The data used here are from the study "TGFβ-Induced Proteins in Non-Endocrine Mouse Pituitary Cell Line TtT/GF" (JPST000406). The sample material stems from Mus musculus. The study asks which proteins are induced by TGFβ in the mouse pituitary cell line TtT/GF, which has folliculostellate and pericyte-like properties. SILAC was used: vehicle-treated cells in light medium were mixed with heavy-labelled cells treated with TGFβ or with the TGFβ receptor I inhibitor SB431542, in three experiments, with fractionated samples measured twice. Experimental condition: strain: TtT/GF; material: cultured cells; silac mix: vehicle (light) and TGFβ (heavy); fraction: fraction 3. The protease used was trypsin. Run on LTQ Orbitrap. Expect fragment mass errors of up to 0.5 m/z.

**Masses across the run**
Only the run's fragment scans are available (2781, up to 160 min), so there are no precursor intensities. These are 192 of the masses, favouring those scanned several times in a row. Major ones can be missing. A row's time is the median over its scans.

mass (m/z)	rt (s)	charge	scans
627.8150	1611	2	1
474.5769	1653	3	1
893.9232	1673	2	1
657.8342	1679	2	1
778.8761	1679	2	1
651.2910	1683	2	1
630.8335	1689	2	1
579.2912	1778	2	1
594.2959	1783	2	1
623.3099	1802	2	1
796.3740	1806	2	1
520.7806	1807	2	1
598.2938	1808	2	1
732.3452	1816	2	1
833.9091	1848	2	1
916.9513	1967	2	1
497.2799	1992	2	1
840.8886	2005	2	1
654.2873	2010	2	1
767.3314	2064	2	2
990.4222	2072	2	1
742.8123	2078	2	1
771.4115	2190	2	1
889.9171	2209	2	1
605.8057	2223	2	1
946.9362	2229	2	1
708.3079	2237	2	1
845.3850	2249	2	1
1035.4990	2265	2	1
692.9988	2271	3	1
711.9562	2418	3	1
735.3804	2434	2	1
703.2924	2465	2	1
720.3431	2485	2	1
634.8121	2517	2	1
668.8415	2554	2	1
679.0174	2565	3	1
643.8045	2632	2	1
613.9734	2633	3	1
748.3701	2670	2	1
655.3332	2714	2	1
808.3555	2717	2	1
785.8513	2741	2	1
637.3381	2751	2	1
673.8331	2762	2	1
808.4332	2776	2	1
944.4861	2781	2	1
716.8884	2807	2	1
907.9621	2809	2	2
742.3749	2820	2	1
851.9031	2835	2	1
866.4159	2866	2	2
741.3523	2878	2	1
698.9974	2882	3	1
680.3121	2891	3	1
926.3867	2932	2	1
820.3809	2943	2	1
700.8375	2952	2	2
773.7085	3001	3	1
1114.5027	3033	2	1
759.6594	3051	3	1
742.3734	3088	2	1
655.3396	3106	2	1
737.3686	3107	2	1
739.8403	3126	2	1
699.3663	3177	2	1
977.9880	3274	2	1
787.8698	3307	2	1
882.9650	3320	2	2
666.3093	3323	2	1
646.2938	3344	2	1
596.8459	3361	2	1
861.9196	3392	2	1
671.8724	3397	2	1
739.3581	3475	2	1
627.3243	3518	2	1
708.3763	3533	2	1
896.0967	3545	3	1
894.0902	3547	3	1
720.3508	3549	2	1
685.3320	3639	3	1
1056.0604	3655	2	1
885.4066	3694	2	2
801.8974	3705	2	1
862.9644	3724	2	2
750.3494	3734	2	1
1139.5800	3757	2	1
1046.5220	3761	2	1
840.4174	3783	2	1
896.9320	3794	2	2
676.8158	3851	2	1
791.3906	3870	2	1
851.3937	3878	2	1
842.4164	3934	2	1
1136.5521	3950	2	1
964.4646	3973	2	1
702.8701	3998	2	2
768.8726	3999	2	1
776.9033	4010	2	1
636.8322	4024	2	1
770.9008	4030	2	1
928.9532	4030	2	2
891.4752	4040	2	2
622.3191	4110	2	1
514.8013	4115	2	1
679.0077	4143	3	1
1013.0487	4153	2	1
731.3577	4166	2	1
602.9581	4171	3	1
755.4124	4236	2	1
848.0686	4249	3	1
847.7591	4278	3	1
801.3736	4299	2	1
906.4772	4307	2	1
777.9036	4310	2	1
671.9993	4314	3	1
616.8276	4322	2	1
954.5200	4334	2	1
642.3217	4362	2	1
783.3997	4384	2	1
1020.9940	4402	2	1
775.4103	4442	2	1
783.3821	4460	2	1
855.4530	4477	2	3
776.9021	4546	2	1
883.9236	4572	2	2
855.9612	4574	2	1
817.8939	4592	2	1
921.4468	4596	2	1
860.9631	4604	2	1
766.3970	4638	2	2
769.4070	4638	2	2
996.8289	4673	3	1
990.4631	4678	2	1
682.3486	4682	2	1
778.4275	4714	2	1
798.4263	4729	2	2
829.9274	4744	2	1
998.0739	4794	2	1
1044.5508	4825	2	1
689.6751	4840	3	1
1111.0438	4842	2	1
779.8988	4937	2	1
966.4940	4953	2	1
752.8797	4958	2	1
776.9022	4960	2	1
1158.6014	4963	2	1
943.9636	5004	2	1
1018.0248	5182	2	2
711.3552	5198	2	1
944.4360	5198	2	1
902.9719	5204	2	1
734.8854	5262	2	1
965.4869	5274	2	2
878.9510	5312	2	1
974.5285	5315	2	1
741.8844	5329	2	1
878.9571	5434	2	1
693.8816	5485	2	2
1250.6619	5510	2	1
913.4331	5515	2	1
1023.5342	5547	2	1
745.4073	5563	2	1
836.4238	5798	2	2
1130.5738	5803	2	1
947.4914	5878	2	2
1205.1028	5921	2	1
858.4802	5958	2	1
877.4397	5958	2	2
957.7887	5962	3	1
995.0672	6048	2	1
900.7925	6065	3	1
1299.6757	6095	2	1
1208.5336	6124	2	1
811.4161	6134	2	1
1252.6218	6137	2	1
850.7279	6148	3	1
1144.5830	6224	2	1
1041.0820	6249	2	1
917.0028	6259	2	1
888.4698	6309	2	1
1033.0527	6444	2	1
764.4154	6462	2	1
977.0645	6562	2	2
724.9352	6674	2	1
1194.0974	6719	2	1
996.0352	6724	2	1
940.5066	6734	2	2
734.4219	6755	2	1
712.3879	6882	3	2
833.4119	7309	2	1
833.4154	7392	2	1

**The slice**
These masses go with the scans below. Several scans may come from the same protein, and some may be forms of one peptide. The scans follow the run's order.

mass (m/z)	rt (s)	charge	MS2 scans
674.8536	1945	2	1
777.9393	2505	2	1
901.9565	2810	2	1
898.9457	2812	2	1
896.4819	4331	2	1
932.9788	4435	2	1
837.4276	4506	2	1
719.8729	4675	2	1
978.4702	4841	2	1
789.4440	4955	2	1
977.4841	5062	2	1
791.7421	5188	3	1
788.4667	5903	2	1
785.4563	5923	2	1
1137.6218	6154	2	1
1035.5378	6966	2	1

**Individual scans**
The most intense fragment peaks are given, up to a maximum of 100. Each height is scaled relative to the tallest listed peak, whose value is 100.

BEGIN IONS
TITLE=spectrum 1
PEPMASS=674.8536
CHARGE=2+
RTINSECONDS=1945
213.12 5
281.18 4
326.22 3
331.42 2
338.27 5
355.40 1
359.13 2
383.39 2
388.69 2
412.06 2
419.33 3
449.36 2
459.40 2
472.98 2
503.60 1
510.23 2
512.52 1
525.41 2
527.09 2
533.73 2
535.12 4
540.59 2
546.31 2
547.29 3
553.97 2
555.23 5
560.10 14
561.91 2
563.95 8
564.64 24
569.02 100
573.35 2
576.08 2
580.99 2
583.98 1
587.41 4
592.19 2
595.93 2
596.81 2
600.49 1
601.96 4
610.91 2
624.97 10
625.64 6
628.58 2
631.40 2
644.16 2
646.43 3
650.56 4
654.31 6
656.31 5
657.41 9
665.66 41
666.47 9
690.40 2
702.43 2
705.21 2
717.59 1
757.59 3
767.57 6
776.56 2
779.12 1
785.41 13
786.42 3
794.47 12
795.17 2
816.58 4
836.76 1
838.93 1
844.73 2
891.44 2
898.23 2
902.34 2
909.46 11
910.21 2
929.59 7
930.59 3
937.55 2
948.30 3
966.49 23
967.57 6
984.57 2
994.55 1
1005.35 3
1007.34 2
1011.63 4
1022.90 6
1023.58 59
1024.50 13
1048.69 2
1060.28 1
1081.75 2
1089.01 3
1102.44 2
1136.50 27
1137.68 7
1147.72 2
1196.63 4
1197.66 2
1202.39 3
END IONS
Candidate sequences:
1. VLIGGDETPEGQK(+6) | 0.99
Source protein: UDP-glucose 6-dehydrogenase (Ugdh, O70475)
Assigned peaks:
- 281.18: y_2
- 338.27: y_3
- 564.64: y_5
- 794.47: y_7
- 909.46: y_8
- 966.49: y_9
- 1023.58: y_10
- 1136.50: y_11
- 569.02: y_11 2+
- 213.12: b_2
- 326.22: b_3
- 383.39: b_4
- 555.23: b_6
- 785.41: b_8
- 1011.63: b_10
- 1196.63: b_12
- 546.31: y_5-H2O
- 547.29: y_5-NH3
- 776.56: y_7-H2O
- 560.10: y_11-H2O 2+
- 767.57: b_8-H2O
- 786.42: b_8 isotope
- 967.57: y_9 isotope
- 1024.50: y_10 isotope
- 1137.68: y_11 isotope
- 1197.66: b_12 isotope

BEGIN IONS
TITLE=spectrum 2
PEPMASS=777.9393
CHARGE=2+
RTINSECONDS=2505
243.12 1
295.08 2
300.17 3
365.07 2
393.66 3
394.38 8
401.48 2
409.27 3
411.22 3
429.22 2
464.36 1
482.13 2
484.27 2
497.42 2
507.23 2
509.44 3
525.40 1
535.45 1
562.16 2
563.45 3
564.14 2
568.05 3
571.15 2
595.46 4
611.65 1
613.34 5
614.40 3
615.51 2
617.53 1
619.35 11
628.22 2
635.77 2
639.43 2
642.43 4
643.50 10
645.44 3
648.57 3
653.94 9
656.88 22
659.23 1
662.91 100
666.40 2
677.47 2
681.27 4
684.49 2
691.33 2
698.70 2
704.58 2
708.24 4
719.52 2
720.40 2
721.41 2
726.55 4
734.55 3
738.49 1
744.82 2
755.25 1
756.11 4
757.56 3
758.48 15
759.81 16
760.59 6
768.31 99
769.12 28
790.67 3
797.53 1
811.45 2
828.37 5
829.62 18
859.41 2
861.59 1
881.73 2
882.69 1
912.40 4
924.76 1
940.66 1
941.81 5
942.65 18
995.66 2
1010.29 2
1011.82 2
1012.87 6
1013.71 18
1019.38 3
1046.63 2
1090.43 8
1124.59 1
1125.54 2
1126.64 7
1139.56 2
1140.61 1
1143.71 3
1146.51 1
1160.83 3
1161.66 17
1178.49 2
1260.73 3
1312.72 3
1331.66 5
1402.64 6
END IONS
Candidate sequences:
1. LEGELALADK(+6)DVAAK(+6) | 0.99
Source protein: AHNAK nucleoprotein 2 (Ahnak2, A0A7N9VR94)
Assigned peaks:
- 394.38: y_4
- 509.44: y_5
- 643.50: y_6
- 758.48: y_7
- 829.62: y_8
- 942.65: y_9
- 1013.71: y_10
- 1126.64: y_11
- 1312.72: y_13
- 656.88: y_13 2+
- 721.41: y_14 2+
- 300.17: b_3
- 613.34: b_6
- 726.55: b_7
- 912.40: b_9
- 1161.66: b_11
- 1260.73: b_12
- 1331.66: b_13
- 1402.64: b_14
- 619.35: y_12-H2O 2+
- 411.22: b_4-H2O
- 595.46: b_6-H2O
- 1143.71: b_11-H2O

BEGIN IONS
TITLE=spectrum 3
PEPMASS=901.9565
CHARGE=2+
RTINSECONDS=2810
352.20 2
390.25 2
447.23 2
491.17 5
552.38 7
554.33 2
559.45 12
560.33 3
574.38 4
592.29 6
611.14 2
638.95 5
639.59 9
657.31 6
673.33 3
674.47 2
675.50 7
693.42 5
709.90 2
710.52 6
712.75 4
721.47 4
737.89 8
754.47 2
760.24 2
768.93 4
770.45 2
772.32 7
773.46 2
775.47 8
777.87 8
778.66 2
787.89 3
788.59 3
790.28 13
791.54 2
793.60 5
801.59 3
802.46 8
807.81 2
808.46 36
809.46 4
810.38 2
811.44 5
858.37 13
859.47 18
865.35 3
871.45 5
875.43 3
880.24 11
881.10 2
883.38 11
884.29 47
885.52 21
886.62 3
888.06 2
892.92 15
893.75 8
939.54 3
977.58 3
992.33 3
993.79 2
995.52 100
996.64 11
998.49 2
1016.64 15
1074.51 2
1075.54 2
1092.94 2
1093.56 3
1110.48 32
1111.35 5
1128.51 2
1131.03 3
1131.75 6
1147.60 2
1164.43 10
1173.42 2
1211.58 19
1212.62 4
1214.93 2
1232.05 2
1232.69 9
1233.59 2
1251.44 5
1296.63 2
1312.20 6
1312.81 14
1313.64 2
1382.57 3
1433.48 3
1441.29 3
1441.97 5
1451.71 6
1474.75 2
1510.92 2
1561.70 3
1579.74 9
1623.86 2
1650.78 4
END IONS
Candidate sequences:
1. TFIETTDPSTASSLQAK(+6) | 0.99
Source protein: Dystonin (Dst, Q91ZU6)
Assigned peaks:
- 352.20: y_3
- 552.38: y_5
- 639.59: y_6
- 710.52: y_7
- 811.44: y_8
- 995.52: y_10
- 1110.48: y_11
- 1211.58: y_12
- 1312.81: y_13
- 721.47: y_14 2+
- 777.87: y_15 2+
- 491.17: b_4
- 592.29: b_5
- 808.46: b_7
- 992.33: b_9
- 1164.43: b_11
- 1251.44: b_12
- 1451.71: b_14
- 1579.74: b_15
- 1650.78: b_16
- 977.58: y_10-H2O
- 574.38: b_5-H2O
- 675.50: b_6-H2O
- 790.28: b_7-H2O
- 1075.54: b_10-H2O
- 1561.70: b_15-H2O
- 892.92: p-H2O 2+
- 809.46: b_7 isotope
- 996.64: y_10 isotope
- 1111.35: y_11 isotope
- 1212.62: y_12 isotope
- 1313.64: y_13 isotope

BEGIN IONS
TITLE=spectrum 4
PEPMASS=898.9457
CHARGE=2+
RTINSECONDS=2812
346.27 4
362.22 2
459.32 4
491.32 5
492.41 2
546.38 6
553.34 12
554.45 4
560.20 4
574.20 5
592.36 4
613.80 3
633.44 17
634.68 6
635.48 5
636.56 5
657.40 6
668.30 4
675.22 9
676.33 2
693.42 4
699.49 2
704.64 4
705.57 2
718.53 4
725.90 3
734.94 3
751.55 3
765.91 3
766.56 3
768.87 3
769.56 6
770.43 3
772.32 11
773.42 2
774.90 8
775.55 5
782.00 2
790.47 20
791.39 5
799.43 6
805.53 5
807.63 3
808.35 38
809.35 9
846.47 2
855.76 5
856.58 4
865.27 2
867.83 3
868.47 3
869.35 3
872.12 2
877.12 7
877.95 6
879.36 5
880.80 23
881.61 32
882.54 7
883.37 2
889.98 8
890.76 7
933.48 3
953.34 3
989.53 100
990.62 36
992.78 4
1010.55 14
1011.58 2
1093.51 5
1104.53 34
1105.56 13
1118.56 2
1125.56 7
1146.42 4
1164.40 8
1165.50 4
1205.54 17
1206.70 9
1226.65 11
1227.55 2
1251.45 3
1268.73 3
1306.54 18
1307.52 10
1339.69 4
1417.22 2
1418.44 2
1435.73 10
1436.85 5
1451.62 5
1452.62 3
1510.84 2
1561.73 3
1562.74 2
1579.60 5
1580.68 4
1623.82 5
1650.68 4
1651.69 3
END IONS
Against scan 3, the neutral mass is about 6.02 Da lighter. Shared peaks include scan 3's b_4, b_5, b_7, b_14 and b_16. Shifted by that mass: that scan's y_3 to 346.27, y_5 to 546.38, y_6 to 633.44, y_10 to 989.53, y_11 to 1104.53.
Candidate sequences:
1. TFIETTDPSTASSLQAK | 0.99
Source protein: Dystonin (Dst, Q91ZU6)
Assigned peaks:
- 346.27: y_3
- 459.32: y_4
- 546.38: y_5
- 633.44: y_6
- 989.53: y_10
- 1104.53: y_11
- 1205.54: y_12
- 1306.54: y_13
- 1435.73: y_14
- 774.90: y_15 2+
- 362.22: b_3
- 491.32: b_4
- 592.36: b_5
- 693.42: b_6
- 808.35: b_7
- 1093.51: b_10
- 1451.62: b_14
- 1650.68: b_16
- 574.20: b_5-H2O
- 675.22: b_6-H2O
- 790.47: b_7-H2O
- 1146.42: b_11-H2O
- 1561.73: b_15-H2O
- 791.39: b_7-H2O isotope
- 809.35: b_7 isotope
- 990.62: y_10 isotope
- 1105.56: y_11 isotope
- 1206.70: y_12 isotope
- 1307.52: y_13 isotope
- 1436.85: y_14 isotope
- 1452.62: b_14 isotope
- 1651.69: b_16 isotope

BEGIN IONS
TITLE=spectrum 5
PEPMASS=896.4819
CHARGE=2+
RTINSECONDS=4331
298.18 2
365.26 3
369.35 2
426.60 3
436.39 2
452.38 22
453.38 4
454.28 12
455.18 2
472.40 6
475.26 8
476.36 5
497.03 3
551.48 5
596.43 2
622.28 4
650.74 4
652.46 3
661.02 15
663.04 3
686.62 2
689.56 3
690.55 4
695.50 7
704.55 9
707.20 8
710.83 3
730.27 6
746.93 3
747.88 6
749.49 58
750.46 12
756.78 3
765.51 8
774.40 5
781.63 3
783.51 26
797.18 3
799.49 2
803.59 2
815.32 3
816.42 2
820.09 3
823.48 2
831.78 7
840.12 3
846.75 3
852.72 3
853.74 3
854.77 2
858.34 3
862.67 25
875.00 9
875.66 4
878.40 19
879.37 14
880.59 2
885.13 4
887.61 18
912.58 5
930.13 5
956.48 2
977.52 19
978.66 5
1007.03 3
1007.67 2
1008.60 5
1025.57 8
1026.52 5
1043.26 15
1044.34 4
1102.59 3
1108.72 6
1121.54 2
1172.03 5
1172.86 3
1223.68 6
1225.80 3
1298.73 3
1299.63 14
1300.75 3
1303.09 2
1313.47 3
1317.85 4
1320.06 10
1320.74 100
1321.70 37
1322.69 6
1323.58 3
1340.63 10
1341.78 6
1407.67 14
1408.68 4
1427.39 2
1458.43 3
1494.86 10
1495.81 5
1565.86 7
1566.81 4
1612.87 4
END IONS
Candidate sequences:
1. IIASSPDMDLPTVSALR(+6) | 0.99
Source protein: Pyrroline-5-carboxylate reductase 2 (Pycr2, Q922Q4)
Assigned peaks:
- 365.26: y_3
- 452.38: y_4
- 652.46: y_6
- 749.49: y_7
- 862.67: y_8
- 977.52: y_9
- 1108.72: y_10
- 1320.74: y_12
- 661.02: y_12 2+
- 1407.67: y_13
- 704.55: y_13 2+
- 1494.86: y_14
- 1565.86: y_15
- 783.51: y_15 2+
- 298.18: b_3
- 472.40: b_5
- 815.32: b_8
- 1043.26: b_10
- 1340.63: b_13
- 454.28: b_5-H2O
- 912.58: b_9-H2O
- 1025.57: b_10-H2O
- 887.61: p-H2O 2+
- 453.38: y_4 isotope
- 455.18: b_5-H2O isotope
- 750.46: y_7 isotope
- 978.66: y_9 isotope
- 1026.52: b_10-H2O isotope
- 1044.34: b_10 isotope
- 1321.70: y_12 isotope
- 1341.78: b_13 isotope
- 1408.68: y_13 isotope
- 1495.81: y_14 isotope
- 1566.81: y_15 isotope

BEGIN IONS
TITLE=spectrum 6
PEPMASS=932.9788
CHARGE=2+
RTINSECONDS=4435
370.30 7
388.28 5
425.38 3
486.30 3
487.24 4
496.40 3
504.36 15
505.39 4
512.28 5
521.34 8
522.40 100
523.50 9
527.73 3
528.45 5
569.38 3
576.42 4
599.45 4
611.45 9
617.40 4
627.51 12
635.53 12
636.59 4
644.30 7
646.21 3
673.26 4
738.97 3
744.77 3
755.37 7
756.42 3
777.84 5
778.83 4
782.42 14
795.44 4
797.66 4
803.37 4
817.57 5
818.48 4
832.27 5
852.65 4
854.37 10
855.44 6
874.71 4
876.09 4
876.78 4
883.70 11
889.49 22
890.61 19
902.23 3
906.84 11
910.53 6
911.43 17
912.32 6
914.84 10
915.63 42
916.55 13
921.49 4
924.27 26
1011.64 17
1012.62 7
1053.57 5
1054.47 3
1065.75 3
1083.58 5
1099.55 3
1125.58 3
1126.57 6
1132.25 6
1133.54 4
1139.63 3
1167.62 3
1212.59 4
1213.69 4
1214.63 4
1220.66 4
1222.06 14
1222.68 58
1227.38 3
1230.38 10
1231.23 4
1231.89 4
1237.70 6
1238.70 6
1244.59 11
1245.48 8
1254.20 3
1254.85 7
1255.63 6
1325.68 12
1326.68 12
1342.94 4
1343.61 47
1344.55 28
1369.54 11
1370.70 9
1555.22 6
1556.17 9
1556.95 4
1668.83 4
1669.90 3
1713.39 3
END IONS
Candidate sequences:
1. VPIWDQDTQFLPGSQK(+6) | 0.99
Source protein: WD repeat-containing protein 74 (Wdr74, Q8VCG3)
Assigned peaks:
- 425.38: y_4
- 522.40: y_5
- 635.53: y_6
- 782.42: y_7
- 910.53: y_8
- 1011.64: y_9
- 1126.57: y_10
- 1369.54: y_12
- 1668.83: y_14
- 883.70: y_15 2+
- 496.40: b_4
- 611.45: b_5
- 854.37: b_7
- 1083.58: b_9
- 1230.38: b_10
- 1343.61: b_11
- 504.36: y_5-H2O
- 617.40: y_6-H2O
- 1212.59: b_10-H2O
- 1325.68: b_11-H2O
- 924.27: p-H2O 2+
- 523.50: y_5 isotope
- 636.59: y_6 isotope
- 855.44: b_7 isotope
- 1012.62: y_9 isotope
- 1231.23: b_10 isotope
- 1344.55: b_11 isotope
- 1370.70: y_12 isotope
- 1669.90: y_14 isotope

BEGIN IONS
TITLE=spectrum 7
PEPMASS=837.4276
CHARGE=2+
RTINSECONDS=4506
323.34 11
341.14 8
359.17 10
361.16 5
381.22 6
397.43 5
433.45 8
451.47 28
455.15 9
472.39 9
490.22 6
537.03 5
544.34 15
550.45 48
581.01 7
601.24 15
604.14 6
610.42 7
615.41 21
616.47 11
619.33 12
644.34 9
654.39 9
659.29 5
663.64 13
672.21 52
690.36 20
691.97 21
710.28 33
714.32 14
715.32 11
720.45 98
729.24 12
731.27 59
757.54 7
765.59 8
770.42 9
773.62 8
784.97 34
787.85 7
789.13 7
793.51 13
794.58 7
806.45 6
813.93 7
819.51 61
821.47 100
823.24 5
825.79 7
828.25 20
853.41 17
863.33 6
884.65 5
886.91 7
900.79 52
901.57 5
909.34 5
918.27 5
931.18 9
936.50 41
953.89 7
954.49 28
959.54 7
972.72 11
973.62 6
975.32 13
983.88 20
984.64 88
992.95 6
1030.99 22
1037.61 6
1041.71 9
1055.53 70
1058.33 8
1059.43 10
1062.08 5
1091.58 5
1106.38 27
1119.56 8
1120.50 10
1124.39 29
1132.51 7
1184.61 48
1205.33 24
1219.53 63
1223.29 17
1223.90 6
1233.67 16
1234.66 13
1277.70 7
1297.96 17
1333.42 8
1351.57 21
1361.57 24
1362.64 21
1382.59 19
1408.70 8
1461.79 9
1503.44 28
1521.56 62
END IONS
Candidate sequences:
1. ESC(cam)LEAYTGIVQGLK(+6) | 0.99
Source protein: Importin subunit beta-1 (Kpnb1, P70168)
Assigned peaks:
- 323.34: y_3
- 451.47: y_4
- 550.45: y_5
- 663.64: y_6
- 720.45: y_7
- 821.47: y_8
- 984.64: y_9
- 1055.53: y_10
- 1184.61: y_11
- 1297.96: y_12
- 490.22: b_4
- 619.33: b_5
- 690.36: b_6
- 853.41: b_7
- 954.49: b_8
- 1124.39: b_10
- 1351.57: b_12
- 1408.70: b_13
- 1521.56: b_14
- 1037.61: y_10-H2O
- 359.17: b_3-H2O
- 601.24: b_5-H2O
- 672.21: b_6-H2O
- 1106.38: b_10-H2O
- 828.25: p-H2O 2+

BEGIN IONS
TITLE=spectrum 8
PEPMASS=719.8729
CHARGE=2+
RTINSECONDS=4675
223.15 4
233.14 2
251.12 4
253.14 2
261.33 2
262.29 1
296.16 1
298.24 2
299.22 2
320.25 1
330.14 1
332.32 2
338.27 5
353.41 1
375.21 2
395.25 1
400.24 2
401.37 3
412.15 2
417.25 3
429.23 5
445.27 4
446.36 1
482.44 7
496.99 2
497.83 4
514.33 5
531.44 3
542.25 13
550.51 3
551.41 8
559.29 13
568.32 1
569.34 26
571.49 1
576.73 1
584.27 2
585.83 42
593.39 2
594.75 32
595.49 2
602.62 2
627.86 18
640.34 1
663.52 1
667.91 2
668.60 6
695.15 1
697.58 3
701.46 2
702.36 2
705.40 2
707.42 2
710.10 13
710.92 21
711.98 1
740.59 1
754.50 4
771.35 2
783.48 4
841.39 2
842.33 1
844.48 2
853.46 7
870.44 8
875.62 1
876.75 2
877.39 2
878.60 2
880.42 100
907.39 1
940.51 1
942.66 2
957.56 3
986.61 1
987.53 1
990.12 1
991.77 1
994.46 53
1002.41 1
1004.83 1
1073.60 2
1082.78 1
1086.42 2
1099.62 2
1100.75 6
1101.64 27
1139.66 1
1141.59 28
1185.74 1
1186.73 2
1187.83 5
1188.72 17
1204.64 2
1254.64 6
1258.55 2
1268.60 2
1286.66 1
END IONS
Candidate sequences:
1. LALFNPDVSWDR(+6) | 0.99
Source protein: Cytochrome c oxidase subunit NDUFA4 (Ndufa4, Q62425)
Assigned peaks:
- 482.44: y_3
- 569.34: y_4
- 783.48: y_6
- 880.42: y_7
- 994.46: y_8
- 497.83: y_8 2+
- 1141.59: y_9
- 1254.64: y_10
- 627.86: y_10 2+
- 298.24: b_3
- 445.27: b_4
- 559.29: b_5
- 870.44: b_8
- 957.56: b_9
- 1258.55: b_11
- 551.41: y_4-H2O
- 542.25: b_5-NH3
- 754.50: b_7-NH3
- 853.46: b_8-NH3
- 417.25: a_4
- 531.44: a_5
- 710.92: p-H2O 2+
- 446.36: b_4 isotope

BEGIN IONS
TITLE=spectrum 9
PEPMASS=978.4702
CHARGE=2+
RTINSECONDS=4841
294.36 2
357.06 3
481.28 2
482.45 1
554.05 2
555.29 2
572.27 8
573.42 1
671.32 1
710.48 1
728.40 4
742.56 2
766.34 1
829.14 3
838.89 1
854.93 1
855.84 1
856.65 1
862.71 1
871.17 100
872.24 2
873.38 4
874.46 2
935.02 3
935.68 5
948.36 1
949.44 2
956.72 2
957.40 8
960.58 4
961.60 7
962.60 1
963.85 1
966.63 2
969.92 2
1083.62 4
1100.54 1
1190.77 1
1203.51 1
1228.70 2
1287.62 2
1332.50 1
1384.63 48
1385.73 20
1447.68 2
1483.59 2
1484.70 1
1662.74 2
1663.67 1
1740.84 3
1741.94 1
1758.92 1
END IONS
Candidate sequences:
1. SQPC(cam)VPGFVQQGFDDLR(+6) | 0.99
Source protein: Utrophin (Utrn, E9Q6R7)
Assigned peaks:
- 294.36: y_2
- 671.32: y_5
- 728.40: y_6
- 1384.63: y_12
- 1483.59: y_13
- 742.56: y_13 2+
- 1740.84: y_15
- 871.17: y_15 2+
- 935.02: y_16 2+
- 572.27: b_5
- 873.38: b_8
- 1100.54: b_10
- 1228.70: b_11
- 1662.74: b_15
- 966.63: y_8-H2O
- 555.29: b_5-NH3
- 573.42: b_5 isotope
- 874.46: b_8 isotope
- 1385.73: y_12 isotope
- 1484.70: y_13 isotope
- 1663.67: b_15 isotope
- 1741.94: y_15 isotope

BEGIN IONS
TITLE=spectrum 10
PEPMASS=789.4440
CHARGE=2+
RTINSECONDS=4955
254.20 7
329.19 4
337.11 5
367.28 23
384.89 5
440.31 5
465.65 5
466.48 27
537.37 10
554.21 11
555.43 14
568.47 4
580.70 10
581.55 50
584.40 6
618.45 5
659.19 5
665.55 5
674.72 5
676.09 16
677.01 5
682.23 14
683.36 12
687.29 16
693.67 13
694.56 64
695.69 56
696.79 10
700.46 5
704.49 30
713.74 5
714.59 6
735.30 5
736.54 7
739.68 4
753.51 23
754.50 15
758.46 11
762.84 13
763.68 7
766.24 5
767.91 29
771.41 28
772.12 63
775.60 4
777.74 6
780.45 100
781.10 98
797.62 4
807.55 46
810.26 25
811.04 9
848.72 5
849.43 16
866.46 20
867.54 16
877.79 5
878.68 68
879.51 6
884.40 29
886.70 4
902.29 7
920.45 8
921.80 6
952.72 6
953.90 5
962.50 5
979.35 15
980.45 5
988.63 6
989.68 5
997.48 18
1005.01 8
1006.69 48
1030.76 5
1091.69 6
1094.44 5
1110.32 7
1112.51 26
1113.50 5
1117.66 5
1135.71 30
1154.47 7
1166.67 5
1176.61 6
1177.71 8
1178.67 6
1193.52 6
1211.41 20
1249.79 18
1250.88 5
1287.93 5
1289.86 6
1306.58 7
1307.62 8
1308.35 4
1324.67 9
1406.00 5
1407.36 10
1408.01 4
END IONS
Candidate sequences:
1. GIGTNEQAIIDVLTK(+6) | 0.99
Source protein: Annexin A8 (Anxa8, O35640)
Assigned peaks:
- 254.20: y_2
- 367.28: y_3
- 466.48: y_4
- 581.55: y_5
- 694.56: y_6
- 807.55: y_7
- 878.68: y_8
- 1006.69: y_9
- 1135.71: y_10
- 1249.79: y_11
- 676.09: y_12 2+
- 704.49: y_13 2+
- 329.19: b_4
- 700.46: b_7
- 771.41: b_8
- 884.40: b_9
- 997.48: b_10
- 1112.51: b_11
- 1324.67: b_13
- 988.63: y_9-H2O
- 1117.66: y_10-H2O
- 554.21: b_6-H2O
- 555.43: b_6-NH3
- 682.23: b_7-H2O
- 753.51: b_8-H2O
- 866.46: b_9-H2O
- 1193.52: b_12-H2O
- 780.45: p-H2O 2+
- 754.50: b_8-H2O isotope
- 879.51: y_8 isotope
- 1113.50: b_11 isotope
- 1250.88: y_11 isotope

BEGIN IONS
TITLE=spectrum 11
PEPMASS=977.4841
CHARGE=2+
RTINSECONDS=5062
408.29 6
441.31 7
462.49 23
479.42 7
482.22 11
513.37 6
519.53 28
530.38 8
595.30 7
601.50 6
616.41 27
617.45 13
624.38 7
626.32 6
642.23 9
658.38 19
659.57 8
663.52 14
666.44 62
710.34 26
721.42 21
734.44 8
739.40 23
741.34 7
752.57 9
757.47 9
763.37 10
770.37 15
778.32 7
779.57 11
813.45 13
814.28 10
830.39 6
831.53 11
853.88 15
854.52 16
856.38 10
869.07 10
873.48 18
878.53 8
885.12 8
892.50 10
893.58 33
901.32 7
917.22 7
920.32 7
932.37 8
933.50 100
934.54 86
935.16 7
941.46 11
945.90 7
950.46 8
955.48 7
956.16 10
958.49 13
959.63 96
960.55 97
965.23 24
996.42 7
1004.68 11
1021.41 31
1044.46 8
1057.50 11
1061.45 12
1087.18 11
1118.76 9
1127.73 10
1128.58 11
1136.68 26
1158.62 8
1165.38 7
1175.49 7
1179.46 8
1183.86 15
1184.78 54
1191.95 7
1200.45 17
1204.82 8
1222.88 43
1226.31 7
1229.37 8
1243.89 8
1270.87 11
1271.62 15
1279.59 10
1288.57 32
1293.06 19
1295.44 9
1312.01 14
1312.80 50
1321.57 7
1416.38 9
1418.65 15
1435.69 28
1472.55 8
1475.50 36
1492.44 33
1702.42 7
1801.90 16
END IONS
Candidate sequences:
1. YEDAYQYQNIFGPLVK(+6) | 0.99
Source protein: Regulator of nonsense transcripts 1 (Upf1, Q9EPU0)
Assigned peaks:
- 462.49: y_4
- 519.53: y_5
- 666.44: y_6
- 779.57: y_7
- 893.58: y_8
- 1021.41: y_9
- 1184.78: y_10
- 1312.80: y_11
- 1475.50: y_12
- 831.53: y_14 2+
- 408.29: b_3
- 479.42: b_4
- 642.23: b_5
- 770.37: b_6
- 933.50: b_7
- 1061.45: b_8
- 1175.49: b_9
- 1288.57: b_10
- 1435.69: b_11
- 1492.44: b_12
- 1801.90: b_15
- 1004.68: y_9-NH3
- 624.38: b_5-H2O
- 1044.46: b_8-NH3
- 1158.62: b_9-NH3
- 1271.62: b_10-NH3
- 1418.65: b_11-NH3

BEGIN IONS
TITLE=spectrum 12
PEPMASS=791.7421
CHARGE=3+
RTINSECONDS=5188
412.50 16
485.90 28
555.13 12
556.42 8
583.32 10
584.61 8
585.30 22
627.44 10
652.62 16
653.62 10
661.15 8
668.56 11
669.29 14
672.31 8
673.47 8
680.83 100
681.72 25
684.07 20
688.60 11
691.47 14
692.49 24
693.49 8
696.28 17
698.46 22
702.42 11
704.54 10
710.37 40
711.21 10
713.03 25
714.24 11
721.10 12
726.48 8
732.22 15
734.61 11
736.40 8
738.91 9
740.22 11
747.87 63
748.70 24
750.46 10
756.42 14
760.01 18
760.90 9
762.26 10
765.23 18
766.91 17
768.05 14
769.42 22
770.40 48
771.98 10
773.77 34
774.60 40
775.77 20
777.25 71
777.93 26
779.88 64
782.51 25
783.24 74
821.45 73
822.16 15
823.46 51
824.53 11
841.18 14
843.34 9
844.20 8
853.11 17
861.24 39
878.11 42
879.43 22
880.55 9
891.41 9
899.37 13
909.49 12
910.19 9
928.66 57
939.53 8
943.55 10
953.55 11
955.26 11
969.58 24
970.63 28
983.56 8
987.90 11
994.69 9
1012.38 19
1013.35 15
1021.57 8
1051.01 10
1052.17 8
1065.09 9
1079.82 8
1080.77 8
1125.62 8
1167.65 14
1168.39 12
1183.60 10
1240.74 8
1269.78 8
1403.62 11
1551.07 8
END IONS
Candidate sequences:
1. EDSWTLFK(+6)PPPVFPVDNSSAK(+6) | 0.99
Source protein: FMR1-interacting protein NUFIP2 (Nufip2, Q5F2E7)
Assigned peaks:
- 627.44: y_6
- 726.48: y_7
- 823.46: y_8
- 412.50: y_8 2+
- 970.63: y_9
- 485.90: y_9 2+
- 680.83: y_13 2+
- 747.87: y_14 2+
- 821.45: y_15 2+
- 878.11: y_16 2+
- 928.66: y_17 2+
- 1021.57: y_18 2+
- 1065.09: y_19 2+
- 732.22: b_6
- 879.43: b_7
- 1403.62: b_12
- 702.42: b_12 2+
- 1551.07: b_13
- 953.55: y_9-NH3
- 880.55: b_7 isotope

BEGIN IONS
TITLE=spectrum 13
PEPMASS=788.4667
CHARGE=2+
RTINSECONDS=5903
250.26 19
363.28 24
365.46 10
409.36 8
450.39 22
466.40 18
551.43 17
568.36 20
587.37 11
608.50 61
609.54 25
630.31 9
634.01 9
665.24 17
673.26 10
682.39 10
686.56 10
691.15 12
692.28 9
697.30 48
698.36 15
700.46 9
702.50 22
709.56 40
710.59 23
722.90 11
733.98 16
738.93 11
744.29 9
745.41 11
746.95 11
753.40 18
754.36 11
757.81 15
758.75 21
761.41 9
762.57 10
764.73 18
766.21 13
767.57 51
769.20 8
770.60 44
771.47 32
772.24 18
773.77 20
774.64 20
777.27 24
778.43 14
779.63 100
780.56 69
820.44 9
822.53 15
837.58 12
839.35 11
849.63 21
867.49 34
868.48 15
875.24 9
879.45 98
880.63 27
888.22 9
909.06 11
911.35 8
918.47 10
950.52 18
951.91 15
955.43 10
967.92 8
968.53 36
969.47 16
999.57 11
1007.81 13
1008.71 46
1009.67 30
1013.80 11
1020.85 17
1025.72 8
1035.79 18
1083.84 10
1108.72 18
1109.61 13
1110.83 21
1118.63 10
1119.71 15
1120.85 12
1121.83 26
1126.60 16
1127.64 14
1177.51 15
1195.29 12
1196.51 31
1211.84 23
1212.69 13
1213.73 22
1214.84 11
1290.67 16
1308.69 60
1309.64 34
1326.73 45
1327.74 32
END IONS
Candidate sequences:
1. LLDLLEGLTGTSLPK(+6) | 0.99
Source protein: Utrophin (Utrn, E9Q6R7)
Assigned peaks:
- 250.26: y_2
- 363.28: y_3
- 450.39: y_4
- 551.43: y_5
- 608.50: y_6
- 709.56: y_7
- 822.53: y_8
- 879.45: y_9
- 1008.71: y_10
- 1121.83: y_11
- 568.36: b_5
- 697.30: b_6
- 867.49: b_8
- 968.53: b_9
- 1025.72: b_10
- 1126.60: b_11
- 1213.73: b_12
- 1326.73: b_13
- 950.52: b_9-H2O
- 1308.69: b_13-H2O
- 779.63: p-H2O 2+
- 609.54: y_6 isotope
- 698.36: b_6 isotope
- 710.59: y_7 isotope
- 868.48: b_8 isotope
- 880.63: y_9 isotope
- 969.47: b_9 isotope
- 1009.67: y_10 isotope
- 1127.64: b_11 isotope
- 1214.84: b_12 isotope
- 1309.64: b_13-H2O isotope
- 1327.74: b_13 isotope

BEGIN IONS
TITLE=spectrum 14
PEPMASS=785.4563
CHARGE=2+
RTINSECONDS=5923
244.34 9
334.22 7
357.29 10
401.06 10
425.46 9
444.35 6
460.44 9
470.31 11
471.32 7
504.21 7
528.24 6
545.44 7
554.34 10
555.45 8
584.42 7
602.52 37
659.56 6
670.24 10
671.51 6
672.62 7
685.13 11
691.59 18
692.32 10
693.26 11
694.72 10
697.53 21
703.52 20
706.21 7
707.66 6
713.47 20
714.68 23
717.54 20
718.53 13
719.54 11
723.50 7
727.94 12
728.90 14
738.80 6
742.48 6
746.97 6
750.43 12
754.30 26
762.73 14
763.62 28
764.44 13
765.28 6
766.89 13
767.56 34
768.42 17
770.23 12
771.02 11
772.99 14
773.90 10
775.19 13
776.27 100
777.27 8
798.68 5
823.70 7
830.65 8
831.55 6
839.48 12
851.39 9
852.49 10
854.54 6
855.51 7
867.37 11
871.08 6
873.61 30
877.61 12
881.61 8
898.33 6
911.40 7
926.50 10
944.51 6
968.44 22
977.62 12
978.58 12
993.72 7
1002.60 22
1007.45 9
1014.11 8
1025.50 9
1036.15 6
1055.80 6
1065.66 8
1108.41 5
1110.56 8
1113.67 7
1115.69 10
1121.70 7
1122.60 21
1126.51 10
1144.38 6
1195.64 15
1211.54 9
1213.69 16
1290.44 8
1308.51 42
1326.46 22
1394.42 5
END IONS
Compared with scan 13, the neutral mass is about 6.02 Da lighter. Shared peaks include that scan's b_6, b_8, b_9, b_10, b_11 and b_12. Shifted by that mass: scan 13's y_2 to 244.34, y_3 to 357.29, y_4 to 444.35, y_5 to 545.44, y_6 to 602.52.
Candidate sequences:
1. LLDLLEGLTGTSLPK | 0.99
Source protein: Utrophin (Utrn, E9Q6R7)
Assigned peaks:
- 244.34: y_2
- 357.29: y_3
- 444.35: y_4
- 545.44: y_5
- 602.52: y_6
- 703.52: y_7
- 873.61: y_9
- 1002.60: y_10
- 1115.69: y_11
- 672.62: y_13 2+
- 697.53: b_6
- 754.30: b_7
- 867.37: b_8
- 968.44: b_9
- 1025.50: b_10
- 1126.51: b_11
- 1213.69: b_12
- 528.24: y_5-NH3
- 584.42: y_6-H2O
- 855.51: y_9-H2O
- 1195.64: b_12-H2O
- 776.27: p-H2O 2+

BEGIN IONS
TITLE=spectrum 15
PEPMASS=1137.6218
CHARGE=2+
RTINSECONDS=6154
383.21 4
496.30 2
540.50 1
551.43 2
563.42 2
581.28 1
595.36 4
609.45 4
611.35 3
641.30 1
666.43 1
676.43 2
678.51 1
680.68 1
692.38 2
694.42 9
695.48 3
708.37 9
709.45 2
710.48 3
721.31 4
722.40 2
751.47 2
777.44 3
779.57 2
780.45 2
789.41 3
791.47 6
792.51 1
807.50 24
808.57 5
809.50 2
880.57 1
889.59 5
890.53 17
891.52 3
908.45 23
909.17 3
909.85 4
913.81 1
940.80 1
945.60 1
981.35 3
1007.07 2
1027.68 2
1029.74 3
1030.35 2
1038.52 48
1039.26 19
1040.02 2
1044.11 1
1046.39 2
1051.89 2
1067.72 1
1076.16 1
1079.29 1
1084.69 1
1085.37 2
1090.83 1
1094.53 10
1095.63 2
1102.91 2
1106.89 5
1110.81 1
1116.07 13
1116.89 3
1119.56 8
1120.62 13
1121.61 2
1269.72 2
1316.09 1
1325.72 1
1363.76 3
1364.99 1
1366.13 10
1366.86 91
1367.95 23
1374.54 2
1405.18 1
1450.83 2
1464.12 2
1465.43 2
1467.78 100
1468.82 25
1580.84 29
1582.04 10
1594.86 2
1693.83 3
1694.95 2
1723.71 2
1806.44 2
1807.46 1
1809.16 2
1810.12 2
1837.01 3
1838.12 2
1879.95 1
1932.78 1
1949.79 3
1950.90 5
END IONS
Candidate sequences:
1. VVPVADIITPNQFEAELLSGR(+6) | 0.99
Source protein: Pyridoxal kinase (Pdxk, Q8K183)
Assigned peaks:
- 751.47: y_7
- 1027.68: y_9
- 1269.72: y_11
- 1366.86: y_12
- 1467.78: y_13
- 1580.84: y_14
- 1693.83: y_15
- 1038.52: y_19 2+
- 694.42: b_7
- 807.50: b_8
- 908.45: b_9
- 1119.56: b_11
- 1594.86: b_15
- 1837.01: b_17
- 1029.74: y_19-H2O 2+
- 676.43: b_7-H2O
- 789.41: b_8-H2O
- 890.53: b_9-H2O
- 695.48: b_7 isotope
- 808.57: b_8 isotope
- 1367.95: y_12 isotope
- 1468.82: y_13 isotope
- 1582.04: y_14 isotope
- 1694.95: y_15 isotope
- 1838.12: b_17 isotope

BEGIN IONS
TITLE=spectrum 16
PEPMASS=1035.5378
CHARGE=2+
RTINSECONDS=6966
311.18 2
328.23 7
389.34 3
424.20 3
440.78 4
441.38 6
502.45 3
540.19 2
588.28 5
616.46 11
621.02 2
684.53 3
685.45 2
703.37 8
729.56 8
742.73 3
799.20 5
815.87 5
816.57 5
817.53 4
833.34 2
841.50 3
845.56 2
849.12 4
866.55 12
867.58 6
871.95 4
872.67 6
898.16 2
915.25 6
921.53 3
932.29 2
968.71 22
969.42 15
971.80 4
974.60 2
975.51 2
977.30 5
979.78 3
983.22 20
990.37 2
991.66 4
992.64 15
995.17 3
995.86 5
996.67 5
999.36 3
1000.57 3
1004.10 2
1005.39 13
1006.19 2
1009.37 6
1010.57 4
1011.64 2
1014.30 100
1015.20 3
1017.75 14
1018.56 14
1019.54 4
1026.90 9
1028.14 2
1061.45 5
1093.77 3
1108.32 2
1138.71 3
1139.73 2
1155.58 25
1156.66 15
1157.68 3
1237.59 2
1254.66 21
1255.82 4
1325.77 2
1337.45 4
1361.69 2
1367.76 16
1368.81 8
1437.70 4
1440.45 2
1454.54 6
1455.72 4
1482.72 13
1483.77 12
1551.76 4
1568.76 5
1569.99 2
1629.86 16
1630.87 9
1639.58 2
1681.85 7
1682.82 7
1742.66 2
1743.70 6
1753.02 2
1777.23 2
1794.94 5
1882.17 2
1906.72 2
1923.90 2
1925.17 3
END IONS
Candidate sequences:
1. GQVLFDRVC(cam)EHLNLLEK | 0.95
Source protein: Band 4.1-like protein 2 (Epb41l2, O70318)
Assigned peaks:
- 389.34: y_3
- 502.45: y_4
- 616.46: y_5
- 729.56: y_6
- 866.55: y_7
- 1155.58: y_9
- 1254.66: y_10
- 816.57: b_7
- 1568.76: b_13
- 1681.85: b_14
- 1794.94: b_15
- 1923.90: b_16
- 1237.59: y_10-NH3
- 1437.70: b_12-NH3
- 1551.76: b_13-NH3
- 1026.90: p-H2O 2+
- 867.58: y_7 isotope
- 1156.66: y_9 isotope
- 1255.82: y_10 isotope
- 1682.82: b_14 isotope

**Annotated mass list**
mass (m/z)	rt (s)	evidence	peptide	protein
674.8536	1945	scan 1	VLIGGDETPEGQK(+6)	Ugdh
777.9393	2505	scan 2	LEGELALADK(+6)DVAAK(+6)	Ahnak2
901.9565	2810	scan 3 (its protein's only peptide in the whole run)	TFIETTDPSTASSLQAK(+6)	Dst (rests on one peptide)
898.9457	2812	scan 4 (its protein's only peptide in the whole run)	TFIETTDPSTASSLQAK	Dst (rests on one peptide)
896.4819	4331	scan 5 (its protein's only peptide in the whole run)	IIASSPDMDLPTVSALR(+6)	Pycr2 (rests on one peptide)
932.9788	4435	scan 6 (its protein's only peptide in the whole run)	VPIWDQDTQFLPGSQK(+6)	Wdr74 (rests on one peptide)
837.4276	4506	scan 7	ESC(cam)LEAYTGIVQGLK(+6)	Kpnb1
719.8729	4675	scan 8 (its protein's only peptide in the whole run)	LALFNPDVSWDR(+6)	Ndufa4 (rests on one peptide)
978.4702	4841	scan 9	SQPC(cam)VPGFVQQGFDDLR(+6)	Utrn
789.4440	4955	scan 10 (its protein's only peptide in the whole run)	GIGTNEQAIIDVLTK(+6)	Anxa8 (rests on one peptide)
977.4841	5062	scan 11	YEDAYQYQNIFGPLVK(+6)	Upf1
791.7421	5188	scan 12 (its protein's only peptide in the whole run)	EDSWTLFK(+6)PPPVFPVDNSSAK(+6)	Nufip2 (rests on one peptide)
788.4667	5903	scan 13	LLDLLEGLTGTSLPK(+6)	Utrn
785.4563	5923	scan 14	LLDLLEGLTGTSLPK	Utrn
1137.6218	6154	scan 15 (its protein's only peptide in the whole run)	VVPVADIITPNQFEAELLSGR(+6)	Pdxk (rests on one peptide)
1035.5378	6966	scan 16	GQVLFDRVC(cam)EHLNLLEK	Epb41l2

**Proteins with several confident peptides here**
- Scans 9, 13 and 14: 2 peptides of Utrophin (Utrn, E9Q6R7). These scans cover residues 66-80 and 867-883 of its 3430 residues.